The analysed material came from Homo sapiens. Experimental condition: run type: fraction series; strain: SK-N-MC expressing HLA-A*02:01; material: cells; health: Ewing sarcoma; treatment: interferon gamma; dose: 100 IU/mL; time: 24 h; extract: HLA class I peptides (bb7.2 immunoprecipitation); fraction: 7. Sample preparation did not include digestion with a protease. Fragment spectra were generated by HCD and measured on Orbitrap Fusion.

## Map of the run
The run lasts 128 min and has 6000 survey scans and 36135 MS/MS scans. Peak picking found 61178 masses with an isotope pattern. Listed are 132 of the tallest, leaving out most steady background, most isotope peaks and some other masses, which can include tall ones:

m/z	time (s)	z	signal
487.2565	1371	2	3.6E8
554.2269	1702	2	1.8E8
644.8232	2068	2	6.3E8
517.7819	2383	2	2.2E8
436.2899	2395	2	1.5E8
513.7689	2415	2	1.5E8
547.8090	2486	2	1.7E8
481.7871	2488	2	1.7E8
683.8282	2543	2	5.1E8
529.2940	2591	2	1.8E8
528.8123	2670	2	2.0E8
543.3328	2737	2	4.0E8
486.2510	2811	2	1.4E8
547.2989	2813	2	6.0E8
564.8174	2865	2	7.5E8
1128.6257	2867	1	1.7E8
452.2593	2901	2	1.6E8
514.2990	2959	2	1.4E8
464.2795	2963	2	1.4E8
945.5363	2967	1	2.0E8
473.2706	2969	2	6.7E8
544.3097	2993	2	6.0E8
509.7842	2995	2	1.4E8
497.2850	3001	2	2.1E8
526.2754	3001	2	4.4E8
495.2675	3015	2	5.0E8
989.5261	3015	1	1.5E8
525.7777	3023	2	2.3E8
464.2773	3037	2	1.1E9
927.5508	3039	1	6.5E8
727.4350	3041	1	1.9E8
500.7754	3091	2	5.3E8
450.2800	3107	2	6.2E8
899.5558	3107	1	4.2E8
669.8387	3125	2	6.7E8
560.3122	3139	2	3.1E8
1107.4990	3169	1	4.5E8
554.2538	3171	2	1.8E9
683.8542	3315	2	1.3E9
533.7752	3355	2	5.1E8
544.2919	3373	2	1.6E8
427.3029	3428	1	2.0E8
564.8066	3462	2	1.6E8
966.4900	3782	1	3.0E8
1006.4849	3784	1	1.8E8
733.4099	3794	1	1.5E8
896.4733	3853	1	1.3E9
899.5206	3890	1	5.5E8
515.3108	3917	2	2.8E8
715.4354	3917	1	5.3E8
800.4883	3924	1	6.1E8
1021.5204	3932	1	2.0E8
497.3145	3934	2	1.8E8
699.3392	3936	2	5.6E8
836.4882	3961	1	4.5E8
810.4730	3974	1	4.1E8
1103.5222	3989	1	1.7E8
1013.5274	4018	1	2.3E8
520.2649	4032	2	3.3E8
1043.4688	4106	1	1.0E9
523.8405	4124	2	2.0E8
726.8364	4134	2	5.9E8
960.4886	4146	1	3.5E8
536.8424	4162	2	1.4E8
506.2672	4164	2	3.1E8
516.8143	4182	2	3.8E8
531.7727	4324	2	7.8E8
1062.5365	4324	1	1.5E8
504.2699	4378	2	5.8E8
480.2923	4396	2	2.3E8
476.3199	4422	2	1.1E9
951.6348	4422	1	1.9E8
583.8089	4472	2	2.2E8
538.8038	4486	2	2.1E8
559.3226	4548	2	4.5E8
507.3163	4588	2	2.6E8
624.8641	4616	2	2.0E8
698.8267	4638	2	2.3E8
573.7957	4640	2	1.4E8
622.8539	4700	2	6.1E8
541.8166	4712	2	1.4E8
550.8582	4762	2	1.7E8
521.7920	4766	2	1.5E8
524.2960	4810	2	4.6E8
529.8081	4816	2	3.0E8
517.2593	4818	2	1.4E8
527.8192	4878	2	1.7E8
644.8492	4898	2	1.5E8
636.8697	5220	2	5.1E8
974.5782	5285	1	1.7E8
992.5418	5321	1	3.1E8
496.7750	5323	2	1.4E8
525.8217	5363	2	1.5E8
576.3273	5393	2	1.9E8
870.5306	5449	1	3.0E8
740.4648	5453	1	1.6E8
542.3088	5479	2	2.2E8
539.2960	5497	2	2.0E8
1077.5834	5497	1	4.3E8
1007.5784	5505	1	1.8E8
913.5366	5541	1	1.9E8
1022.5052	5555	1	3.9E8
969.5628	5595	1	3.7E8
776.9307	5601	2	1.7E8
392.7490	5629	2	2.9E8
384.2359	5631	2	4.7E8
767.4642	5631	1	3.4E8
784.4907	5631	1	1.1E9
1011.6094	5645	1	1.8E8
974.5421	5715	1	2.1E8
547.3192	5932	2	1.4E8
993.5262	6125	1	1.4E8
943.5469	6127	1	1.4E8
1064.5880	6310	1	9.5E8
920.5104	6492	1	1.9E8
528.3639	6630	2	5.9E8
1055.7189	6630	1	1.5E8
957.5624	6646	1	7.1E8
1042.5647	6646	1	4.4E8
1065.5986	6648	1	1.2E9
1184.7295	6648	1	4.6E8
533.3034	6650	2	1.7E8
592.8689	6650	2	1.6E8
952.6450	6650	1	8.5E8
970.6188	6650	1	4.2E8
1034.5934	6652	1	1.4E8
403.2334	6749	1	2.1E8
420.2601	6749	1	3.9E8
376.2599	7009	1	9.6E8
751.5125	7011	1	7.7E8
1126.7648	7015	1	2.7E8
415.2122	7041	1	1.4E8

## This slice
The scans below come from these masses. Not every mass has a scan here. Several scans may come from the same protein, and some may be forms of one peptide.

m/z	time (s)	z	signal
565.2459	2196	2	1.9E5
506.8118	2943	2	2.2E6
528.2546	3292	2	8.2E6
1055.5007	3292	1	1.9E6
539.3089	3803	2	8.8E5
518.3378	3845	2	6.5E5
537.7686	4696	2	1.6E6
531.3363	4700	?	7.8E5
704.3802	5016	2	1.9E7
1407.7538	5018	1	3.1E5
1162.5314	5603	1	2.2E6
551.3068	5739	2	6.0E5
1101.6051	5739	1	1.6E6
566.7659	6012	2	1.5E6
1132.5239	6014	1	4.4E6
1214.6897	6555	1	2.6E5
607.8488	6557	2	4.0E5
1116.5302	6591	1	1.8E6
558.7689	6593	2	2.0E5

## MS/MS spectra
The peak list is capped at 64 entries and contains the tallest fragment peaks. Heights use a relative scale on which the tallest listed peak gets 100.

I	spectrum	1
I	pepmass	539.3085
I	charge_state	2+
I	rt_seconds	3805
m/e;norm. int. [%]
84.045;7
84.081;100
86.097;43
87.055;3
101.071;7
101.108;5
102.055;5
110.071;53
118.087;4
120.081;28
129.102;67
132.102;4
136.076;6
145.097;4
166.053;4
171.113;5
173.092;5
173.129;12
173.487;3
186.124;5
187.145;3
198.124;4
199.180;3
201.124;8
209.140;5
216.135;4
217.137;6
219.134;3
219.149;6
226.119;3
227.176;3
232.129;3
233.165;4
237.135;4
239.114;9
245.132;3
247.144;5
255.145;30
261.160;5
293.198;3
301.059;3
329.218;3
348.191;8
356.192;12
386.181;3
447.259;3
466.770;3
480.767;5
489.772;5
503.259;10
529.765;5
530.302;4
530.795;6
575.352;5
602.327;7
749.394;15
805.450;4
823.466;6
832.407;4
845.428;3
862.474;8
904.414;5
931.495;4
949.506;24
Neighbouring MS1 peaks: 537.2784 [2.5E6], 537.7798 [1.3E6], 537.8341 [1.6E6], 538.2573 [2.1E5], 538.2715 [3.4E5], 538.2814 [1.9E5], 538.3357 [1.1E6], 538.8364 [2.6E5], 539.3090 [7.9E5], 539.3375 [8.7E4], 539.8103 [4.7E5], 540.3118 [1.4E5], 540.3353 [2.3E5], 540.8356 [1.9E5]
Identified fragments:
118.087  y1 +V
255.145  y2 +H
356.192  y3 +T
503.259  y4 +F
602.327  y5 +V
749.394  y6 +F
862.474  y7 +I
949.506  y8 +S
216.135  b2 +KS
329.218  b3 +I
575.352  b5 +FV
823.466  b7 +FT
480.767  b8^2 +H
237.135  y2-H2O
931.495  y8-H2O
198.124  b2-H2O
805.450  b7-H2O
101.108  a1
530.302  prec-H2O^2
530.795  prec-NH3^2
173.129  SI-CO internal
201.124  SI internal
219.149  FV-CO internal
233.165  IF-CO internal
239.114  TH internal
247.144  FV internal
261.160  IF internal
348.191  SIF internal
386.181  FTH internal
447.259  SIFV internal
84.081  imm K-NH3
86.097  imm L/I
110.071  imm H
120.081  imm F
Plausible peptides:
  KSIFVFTHV (prob. 99%)

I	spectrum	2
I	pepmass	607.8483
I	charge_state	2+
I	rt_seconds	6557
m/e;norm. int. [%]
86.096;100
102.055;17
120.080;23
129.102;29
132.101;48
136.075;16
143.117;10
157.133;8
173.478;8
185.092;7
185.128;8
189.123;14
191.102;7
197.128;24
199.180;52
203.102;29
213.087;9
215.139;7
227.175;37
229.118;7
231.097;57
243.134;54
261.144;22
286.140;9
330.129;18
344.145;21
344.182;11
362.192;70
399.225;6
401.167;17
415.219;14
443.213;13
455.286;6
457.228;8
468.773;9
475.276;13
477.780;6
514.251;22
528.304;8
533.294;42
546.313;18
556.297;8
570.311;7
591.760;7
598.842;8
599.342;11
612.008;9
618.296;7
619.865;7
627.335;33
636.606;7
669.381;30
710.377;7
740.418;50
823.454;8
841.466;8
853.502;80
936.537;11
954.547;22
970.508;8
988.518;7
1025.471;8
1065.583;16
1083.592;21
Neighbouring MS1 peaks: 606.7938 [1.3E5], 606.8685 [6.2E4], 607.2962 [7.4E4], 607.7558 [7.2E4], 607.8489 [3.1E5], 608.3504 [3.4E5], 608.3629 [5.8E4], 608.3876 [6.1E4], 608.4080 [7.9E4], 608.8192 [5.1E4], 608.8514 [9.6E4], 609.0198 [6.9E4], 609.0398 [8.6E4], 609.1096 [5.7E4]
Identified fragments:
132.101  y1 +L
261.144  y2 +E
362.192  y3 +T
475.276  y4 +I
546.313  y5 +A
988.518  y9
227.175  b2 +LI
455.286  b4 +LD
570.311  b5 +D
669.381  b6 +V
740.418  b7 +A
853.502  b8 +I
954.547  b9 +T
1083.592  b10 +E
243.134  y2-H2O
344.182  y3-H2O
528.304  y5-H2O
970.508  y9-H2O
936.537  b9-H2O
1065.583  b10-H2O
199.180  a2
598.842  prec-H2O^2
157.133  AI-CO internal
185.128  AI internal
197.128  IT-H2O internal
203.102  TE-CO internal
213.087  TE-H2O internal
215.139  IT internal
229.118  LD internal
231.097  TE internal
286.140  DVA internal
330.129  DDV internal
344.145  LDD internal
399.225  DVAI internal
401.167  DDVA internal
415.219  AITE internal
443.213  LDDV internal
457.228  ILDD internal
86.096  imm L/I
102.055  imm E
599.342  prec-H2O^2 isotope
Plausible peptides:
  LILDDVAITEL (prob. 99%)

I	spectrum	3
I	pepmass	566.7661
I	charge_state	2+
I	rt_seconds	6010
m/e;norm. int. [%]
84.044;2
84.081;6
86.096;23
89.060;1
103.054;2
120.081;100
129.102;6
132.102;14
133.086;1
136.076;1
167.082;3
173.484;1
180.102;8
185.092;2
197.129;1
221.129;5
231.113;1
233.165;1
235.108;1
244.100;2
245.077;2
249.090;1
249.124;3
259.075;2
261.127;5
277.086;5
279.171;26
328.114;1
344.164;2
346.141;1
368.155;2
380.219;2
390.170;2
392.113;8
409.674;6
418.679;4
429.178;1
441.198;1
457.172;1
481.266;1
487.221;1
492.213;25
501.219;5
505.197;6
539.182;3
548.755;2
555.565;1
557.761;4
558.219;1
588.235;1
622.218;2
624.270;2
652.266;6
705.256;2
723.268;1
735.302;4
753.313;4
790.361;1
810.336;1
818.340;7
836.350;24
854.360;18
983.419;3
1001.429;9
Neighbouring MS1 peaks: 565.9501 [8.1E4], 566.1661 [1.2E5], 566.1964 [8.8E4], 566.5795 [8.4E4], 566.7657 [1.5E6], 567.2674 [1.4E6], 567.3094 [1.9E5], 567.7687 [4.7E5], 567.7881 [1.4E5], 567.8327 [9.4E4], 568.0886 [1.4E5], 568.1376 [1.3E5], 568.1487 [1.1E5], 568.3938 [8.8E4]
Identified fragments:
132.102  y1 +L
279.171  y2 +F
380.219  y3 +T
481.266  y4 +T
261.127  b2 +IM[Oxidation]
390.170  b3 +E
505.197  b4 +D
652.266  b5 +F
753.313  b6 +T
854.360  b7 +T
1001.429  b8 +F
197.129  b2-CH4SO
441.198  b4-CH4SO
735.302  b6-H2O
790.361  b7-CH4SO
836.350  b7-H2O
983.419  b8-H2O
624.270  a5
557.761  prec-H2O^2
221.129  FT-CO internal
231.113  FT-H2O internal
245.077  ED internal
249.090  M[Oxidation]E-CO internal
249.124  FT internal
259.075  M[Oxidation]E-H2O internal
277.086  M[Oxidation]E internal
392.113  M[Oxidation]ED internal
539.182  M[Oxidation]EDF internal
84.044  imm E-H2O
86.096  imm L/I
120.081  imm F
Plausible peptides:
  IM[Oxidation]EDFTTFL (prob. 99%)

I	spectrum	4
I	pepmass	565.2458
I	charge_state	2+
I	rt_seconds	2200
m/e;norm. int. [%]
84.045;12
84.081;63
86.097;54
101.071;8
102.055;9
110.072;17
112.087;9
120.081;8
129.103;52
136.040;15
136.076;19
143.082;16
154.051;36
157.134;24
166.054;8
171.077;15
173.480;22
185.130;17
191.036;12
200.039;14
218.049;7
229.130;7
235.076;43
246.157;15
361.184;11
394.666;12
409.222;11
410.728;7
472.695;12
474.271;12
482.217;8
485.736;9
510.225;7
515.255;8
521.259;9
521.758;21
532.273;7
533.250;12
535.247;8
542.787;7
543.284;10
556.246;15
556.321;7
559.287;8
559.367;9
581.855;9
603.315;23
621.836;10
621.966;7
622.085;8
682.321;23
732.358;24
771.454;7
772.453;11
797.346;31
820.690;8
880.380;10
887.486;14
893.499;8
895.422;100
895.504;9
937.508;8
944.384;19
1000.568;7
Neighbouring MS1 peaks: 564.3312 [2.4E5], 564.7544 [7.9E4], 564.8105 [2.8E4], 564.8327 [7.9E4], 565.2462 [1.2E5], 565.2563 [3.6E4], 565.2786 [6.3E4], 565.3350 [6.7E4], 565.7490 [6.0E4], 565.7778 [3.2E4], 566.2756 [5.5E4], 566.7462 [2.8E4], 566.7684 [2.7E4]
Identified fragments:
246.157  y2 +RA
361.184  y3 +D
474.271  y4 +L
603.315  y5 +E
732.358  y6 +E
895.422  y7 +Y
235.076  b2 +SM[Oxidation]
229.130  y2-NH3
171.077  b2-CH4SO
533.250  prec-CH4SO^2
556.246  prec-H2O^2
535.247  YEEL internal
84.045  imm E-H2O
86.097  imm L/I
102.055  imm E
112.087  imm R-NH3
136.076  imm Y
Plausible peptides:
  SM[Oxidation]YEELDRA (prob. 99%)

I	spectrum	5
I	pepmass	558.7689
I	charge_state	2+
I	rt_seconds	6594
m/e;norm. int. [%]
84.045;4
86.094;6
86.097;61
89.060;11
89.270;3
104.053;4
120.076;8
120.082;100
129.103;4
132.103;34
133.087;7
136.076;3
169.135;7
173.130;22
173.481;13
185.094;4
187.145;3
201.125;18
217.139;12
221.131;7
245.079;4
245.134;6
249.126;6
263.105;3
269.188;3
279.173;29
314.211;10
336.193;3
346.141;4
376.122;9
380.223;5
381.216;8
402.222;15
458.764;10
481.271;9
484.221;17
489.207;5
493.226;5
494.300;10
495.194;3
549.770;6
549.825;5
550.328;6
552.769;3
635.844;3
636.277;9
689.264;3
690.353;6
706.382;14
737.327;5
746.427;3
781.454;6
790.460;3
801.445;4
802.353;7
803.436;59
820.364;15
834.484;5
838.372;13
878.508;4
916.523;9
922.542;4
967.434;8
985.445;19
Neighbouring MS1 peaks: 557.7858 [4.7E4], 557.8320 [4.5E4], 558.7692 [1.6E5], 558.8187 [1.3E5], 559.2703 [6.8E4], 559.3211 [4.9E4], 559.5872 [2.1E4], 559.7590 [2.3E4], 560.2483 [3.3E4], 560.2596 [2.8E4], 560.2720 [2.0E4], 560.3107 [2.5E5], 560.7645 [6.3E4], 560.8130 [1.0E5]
Against scan 3, this peptide measures about 15.99 Da lighter. The peaks in common include that scan's y1, y2, y3 and y4. Shifted by that mass: scan 3's b2 to 245.134, b4 to 489.207, b5 to 636.277, b6 to 737.327, b7 to 838.372.
Identified fragments:
132.103  y1 +L
279.173  y2 +F
380.223  y3 +T
481.271  y4 +T
245.134  b2 +IM
489.207  b4 +ED
636.277  b5 +F
737.327  b6 +T
838.372  b7 +T
985.445  b8 +F
820.364  b7-H2O
967.434  b8-H2O
217.139  a2
549.770  prec-H2O^2
221.131  FT-CO internal
245.079  ED internal
249.126  FT internal
263.105  DF internal
376.122  MED internal
84.045  imm E-H2O
86.097  imm L/I
104.053  imm M
120.082  imm F
Plausible peptides:
  IMEDFTTFL (prob. 99%)

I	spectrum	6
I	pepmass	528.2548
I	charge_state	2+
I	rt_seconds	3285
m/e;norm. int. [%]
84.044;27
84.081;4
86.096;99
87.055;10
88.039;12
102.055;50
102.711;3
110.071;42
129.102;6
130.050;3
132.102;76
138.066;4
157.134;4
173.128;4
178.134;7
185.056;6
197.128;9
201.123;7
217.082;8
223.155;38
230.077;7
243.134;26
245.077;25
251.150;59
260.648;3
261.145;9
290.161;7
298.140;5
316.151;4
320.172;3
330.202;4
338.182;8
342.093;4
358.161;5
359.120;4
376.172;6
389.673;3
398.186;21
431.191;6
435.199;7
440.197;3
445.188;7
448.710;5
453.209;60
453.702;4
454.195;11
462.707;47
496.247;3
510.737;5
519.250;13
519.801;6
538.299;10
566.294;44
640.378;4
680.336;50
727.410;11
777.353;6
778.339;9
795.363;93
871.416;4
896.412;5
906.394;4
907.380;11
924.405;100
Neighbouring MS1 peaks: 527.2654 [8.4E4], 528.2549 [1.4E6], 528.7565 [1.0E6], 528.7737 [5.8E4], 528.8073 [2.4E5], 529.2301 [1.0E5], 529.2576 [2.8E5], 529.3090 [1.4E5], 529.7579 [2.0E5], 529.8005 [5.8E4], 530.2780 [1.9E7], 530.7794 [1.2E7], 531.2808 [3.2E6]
Identified fragments:
132.102  y1 +L
261.145  y2 +E
376.172  y3 +D
251.150  b2 +HL
338.182  b3 +S
453.209  b4 +D
566.294  b5 +L
680.336  b6 +N
795.363  b7 +D
398.186  b7^2
924.405  b8 +E
462.707  b8^2
243.134  y2-H2O
358.161  y3-H2O
320.172  b3-H2O
435.199  b4-H2O
777.353  b7-H2O
778.339  b7-NH3
389.673  b7-NH3^2
906.394  b8-H2O
907.380  b8-NH3
453.702  b8-H2O^2
454.195  b8-NH3^2
223.155  a2
538.299  a5
896.412  a8
519.250  prec-H2O^2
173.128  LS-CO internal
201.123  LS internal
217.082  DE-CO internal
230.077  ND internal
245.077  DE internal
298.140  LSD-H2O internal
316.151  LSD internal
359.120  NDE internal
84.044  imm E-H2O
86.096  imm L/I
87.055  imm N
88.039  imm D
102.055  imm E
110.071  imm H
Plausible peptides:
  HLSDLNDEL (prob. 99%)

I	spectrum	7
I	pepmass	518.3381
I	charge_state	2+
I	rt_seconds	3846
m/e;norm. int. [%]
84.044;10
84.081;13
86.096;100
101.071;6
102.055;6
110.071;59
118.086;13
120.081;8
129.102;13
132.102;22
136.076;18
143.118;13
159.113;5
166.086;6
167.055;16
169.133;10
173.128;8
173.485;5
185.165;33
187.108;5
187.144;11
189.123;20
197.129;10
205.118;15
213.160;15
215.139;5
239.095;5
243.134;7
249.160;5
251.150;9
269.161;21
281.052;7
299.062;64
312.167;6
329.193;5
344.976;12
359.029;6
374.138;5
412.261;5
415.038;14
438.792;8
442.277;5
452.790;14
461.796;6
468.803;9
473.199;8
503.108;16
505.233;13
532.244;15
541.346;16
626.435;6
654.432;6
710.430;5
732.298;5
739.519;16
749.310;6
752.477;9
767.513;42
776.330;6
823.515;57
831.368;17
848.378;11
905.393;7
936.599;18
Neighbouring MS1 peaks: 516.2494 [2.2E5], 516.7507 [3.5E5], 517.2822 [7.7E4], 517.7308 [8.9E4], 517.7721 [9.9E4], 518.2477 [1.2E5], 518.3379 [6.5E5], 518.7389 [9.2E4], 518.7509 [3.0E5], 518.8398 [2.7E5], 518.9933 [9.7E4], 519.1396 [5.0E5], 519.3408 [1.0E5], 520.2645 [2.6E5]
Identified fragments:
132.102  y1 +L
269.161  y2 +H
752.477  y6
823.515  y7 +A
412.261  y7^2
936.599  y8 +L
468.803  y8^2
213.160  b2 +VL
541.346  b5 +ATR
654.432  b6 +I
767.513  b7 +L
452.790  b8^2 +H
251.150  y2-H2O
185.165  a2
626.435  a6
739.519  a7
329.193  ATR internal
442.277  LATR internal
86.096  imm L/I
110.071  imm H
Plausible peptides:
  VLATRILHL (prob. 99%)

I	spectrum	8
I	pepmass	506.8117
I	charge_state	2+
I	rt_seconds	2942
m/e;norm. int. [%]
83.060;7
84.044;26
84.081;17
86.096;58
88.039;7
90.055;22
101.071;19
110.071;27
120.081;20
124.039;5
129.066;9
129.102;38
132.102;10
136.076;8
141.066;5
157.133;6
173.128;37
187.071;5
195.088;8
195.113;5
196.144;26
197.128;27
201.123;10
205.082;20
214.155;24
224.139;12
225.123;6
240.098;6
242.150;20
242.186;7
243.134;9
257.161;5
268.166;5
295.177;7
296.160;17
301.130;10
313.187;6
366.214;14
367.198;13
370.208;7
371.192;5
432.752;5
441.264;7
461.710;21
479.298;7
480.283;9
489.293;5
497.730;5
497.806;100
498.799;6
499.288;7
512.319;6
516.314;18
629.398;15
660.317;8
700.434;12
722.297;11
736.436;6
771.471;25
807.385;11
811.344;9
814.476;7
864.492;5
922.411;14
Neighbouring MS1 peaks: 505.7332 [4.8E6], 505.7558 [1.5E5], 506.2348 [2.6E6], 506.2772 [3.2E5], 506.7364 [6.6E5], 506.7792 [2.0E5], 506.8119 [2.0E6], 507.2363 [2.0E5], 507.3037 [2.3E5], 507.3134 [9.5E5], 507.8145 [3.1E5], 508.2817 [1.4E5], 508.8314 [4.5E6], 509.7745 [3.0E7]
Identified fragments:
132.102  y1 +L
516.314  y4 +KQQ
629.398  y5 +L
700.434  y6 +A
771.471  y7 +A
242.150  b2 +QL
313.187  b3 +A
441.264  b8^2
243.134  y2-NH3
370.208  y3-H2O
371.192  y3-NH3
499.288  y4-NH3
224.139  b2-H2O
225.123  b2-NH3
295.177  b3-H2O
296.160  b3-NH3
366.214  b4-H2O
367.198  b4-NH3
479.298  b5-H2O
480.283  b5-NH3
736.436  b7-NH3
864.492  b8-NH3
432.752  b8-NH3^2
101.071  a1
214.155  a2
497.806  prec-H2O^2
242.186  LK internal
257.161  KQ internal
84.044  imm Q-NH3
84.081  imm K-NH3
86.096  imm L/I
Plausible peptides:
  QLAALKQQL (prob. 99%)

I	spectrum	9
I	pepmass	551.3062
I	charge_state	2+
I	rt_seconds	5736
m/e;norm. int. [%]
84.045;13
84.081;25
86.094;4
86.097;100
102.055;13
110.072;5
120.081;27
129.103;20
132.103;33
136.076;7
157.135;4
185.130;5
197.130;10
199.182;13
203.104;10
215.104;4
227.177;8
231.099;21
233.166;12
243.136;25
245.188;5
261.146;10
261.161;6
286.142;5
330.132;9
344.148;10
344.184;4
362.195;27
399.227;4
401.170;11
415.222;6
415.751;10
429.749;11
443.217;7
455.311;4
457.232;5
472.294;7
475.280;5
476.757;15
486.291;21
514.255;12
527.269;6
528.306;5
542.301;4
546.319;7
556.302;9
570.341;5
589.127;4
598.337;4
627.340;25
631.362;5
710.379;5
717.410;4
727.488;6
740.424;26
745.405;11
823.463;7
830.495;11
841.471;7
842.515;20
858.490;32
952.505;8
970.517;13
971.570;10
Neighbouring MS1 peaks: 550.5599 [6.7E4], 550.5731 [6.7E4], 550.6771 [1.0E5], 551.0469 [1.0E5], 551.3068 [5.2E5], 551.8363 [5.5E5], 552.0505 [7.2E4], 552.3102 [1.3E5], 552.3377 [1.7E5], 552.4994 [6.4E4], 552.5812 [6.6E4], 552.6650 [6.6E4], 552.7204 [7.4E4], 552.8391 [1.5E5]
Compared with scan 2, the neutral mass is about 113.08 Da lighter. Recurring here: scan 2's b2, y1, y2, y3, y4 and y5. Moved by the same mass: that scan's b5 to 457.232 (b4 here), b6 to 556.302 (b5 here), b7 to 627.340 (b6 here), b8 to 740.424 (b7 here), b9 to 841.471 (b8 here).
Identified fragments:
132.103  y1 +L
261.146  y2 +E
362.195  y3 +T
475.280  y4 +I
546.319  y5 +A
227.177  b2 +IL
457.232  b4 +DD
556.302  b5 +V
627.340  b6 +A
740.424  b7 +I
841.471  b8 +T
970.517  b9 +E
243.136  y2-H2O
344.184  y3-H2O
528.306  y5-H2O
823.463  b8-H2O
952.505  b9-H2O
199.182  a2
542.301  prec-H2O^2
157.135  AI-CO internal
185.130  AI internal
203.104  TE-CO internal
215.104  DV internal
231.099  TE internal
286.142  DVA internal
330.132  DDV internal
344.148  LDD internal
399.227  DVAI internal
401.170  DDVA internal
415.222  AITE internal
443.217  LDDV internal
84.045  imm E-H2O
86.097  imm L/I
102.055  imm E
Plausible peptides:
  ILDDVAITEL (prob. 99%)
Another precursor seems to contribute: FLDVRNIIL (2+), giving y2 245.188, b2 261.161, b5 631.362, y6 727.488, b6 745.405, y7 842.515, b7 858.490, b8 971.570

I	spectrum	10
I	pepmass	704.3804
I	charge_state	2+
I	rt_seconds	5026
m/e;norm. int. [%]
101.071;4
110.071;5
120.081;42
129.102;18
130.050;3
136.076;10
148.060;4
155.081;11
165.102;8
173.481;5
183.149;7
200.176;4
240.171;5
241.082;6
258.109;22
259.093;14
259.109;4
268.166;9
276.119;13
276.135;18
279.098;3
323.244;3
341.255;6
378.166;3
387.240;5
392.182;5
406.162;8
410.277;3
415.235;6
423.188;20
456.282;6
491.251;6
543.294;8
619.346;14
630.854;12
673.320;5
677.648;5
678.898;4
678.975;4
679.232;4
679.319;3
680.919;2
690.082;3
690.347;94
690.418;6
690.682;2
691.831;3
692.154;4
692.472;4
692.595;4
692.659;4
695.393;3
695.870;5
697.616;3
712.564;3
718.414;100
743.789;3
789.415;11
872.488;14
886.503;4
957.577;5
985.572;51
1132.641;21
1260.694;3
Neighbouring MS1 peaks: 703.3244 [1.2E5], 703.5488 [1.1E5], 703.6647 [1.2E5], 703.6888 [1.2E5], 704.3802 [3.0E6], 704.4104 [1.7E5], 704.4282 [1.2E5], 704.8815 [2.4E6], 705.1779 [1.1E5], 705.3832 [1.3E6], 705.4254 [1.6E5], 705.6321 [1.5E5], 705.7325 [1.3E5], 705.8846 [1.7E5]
Identified fragments:
148.060  y1 +E
276.119  y2 +Q
423.188  y3 +F
690.347  y6 +PGI
789.415  y7 +V
341.255  b3 +KVI
456.282  b4 +D
619.346  b5 +Y
718.414  b6 +V
872.488  b8 +PG
985.572  b9 +I
1132.641  b10 +F
1260.694  b11 +Q
630.854  b11^2
130.050  y1-H2O
258.109  y2-H2O
259.093  y2-NH3
406.162  y3-NH3
673.320  y6-NH3
323.244  b3-H2O
200.176  a2
690.418  a6
957.577  a9
695.870  prec-NH3^2
155.081  PG internal
268.166  PGI internal
276.135  FQ internal
279.098  DY internal
378.166  DYV internal
392.182  IDY internal
415.235  PGIF internal
491.251  VIDY internal
543.294  PGIFQ internal
101.071  imm Q
120.081  imm F
136.076  imm Y
Plausible peptides:
  KVIDYVPGIFQE (prob. 99%)

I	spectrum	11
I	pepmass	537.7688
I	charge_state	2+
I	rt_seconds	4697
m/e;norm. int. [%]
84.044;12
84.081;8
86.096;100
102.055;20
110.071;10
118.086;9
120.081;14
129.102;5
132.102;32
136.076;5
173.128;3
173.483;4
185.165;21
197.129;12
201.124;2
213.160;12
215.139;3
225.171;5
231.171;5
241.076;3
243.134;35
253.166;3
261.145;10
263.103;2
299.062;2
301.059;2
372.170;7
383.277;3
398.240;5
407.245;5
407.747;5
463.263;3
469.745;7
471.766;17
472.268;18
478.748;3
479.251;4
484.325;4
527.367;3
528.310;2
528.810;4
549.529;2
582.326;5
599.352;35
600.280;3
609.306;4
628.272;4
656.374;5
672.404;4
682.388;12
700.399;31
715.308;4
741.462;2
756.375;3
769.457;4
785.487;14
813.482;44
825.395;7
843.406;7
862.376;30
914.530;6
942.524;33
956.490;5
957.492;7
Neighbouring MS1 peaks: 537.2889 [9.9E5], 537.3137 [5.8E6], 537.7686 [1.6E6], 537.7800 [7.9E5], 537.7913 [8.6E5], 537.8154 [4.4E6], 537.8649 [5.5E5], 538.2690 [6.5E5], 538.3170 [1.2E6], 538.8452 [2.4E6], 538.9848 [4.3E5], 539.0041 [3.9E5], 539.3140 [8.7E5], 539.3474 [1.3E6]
Identified fragments:
132.102  y1 +L
372.170  y3 +HC
600.280  y5 +EV
715.308  y6 +D
862.376  y7 +F
213.160  b2 +VI
185.165  a2
84.044  imm E-H2O
86.096  imm L/I
102.055  imm E
110.071  imm H
120.081  imm F
Plausible peptides:
  VIFDEVHCL (prob. 99%)
Another precursor seems to contribute: KM[Oxidation]LGYFSLV (2+), giving y1 118.086, y2 231.171, b5 609.306, b6 756.375, b7 843.406, b8 956.490

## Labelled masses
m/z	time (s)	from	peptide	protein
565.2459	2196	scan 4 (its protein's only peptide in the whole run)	SM[Oxidation]YEELDRA	JRKL (rests on one peptide)
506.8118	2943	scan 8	QLAALKQQL	DCTN2
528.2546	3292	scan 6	HLSDLNDEL	DDX60
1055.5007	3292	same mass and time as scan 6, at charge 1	HLSDLNDEL	DDX60
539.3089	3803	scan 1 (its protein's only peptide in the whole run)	KSIFVFTHV	NDUFB6 (rests on one peptide)
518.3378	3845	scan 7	VLATRILHL	COPG1
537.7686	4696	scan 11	VIFDEVHCL	DDX60
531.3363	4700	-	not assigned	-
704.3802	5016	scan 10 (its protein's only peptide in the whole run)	KVIDYVPGIFQE	TIPARP (rests on one peptide)
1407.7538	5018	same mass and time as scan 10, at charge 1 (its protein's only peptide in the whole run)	KVIDYVPGIFQE	TIPARP (rests on one peptide)
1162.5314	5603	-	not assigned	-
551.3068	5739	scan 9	ILDDVAITEL	PHB2
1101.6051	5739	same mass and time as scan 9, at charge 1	ILDDVAITEL	PHB2
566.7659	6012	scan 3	IM[Oxidation]EDFTTFL	DDX60
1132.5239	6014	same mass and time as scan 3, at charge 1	IM[Oxidation]EDFTTFL	DDX60
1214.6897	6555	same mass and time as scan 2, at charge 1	LILDDVAITEL	PHB2
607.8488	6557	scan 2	LILDDVAITEL	PHB2
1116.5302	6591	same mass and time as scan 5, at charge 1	IMEDFTTFL	DDX60
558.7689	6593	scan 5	IMEDFTTFL	DDX60

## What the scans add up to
- Scans 2 and 9: 2 peptides of Prohibitin-2 (PHB2, Q99623). These scans cover residues 177-187 of its 299 residues.
- Scans 3, 5, 6 and 11: 3 peptides of Probable ATP-dependent RNA helicase DDX60 (DDX60, Q8IY21). These scans cover residues 371-379, 886-894 and 1532-1540 of its 1712 residues.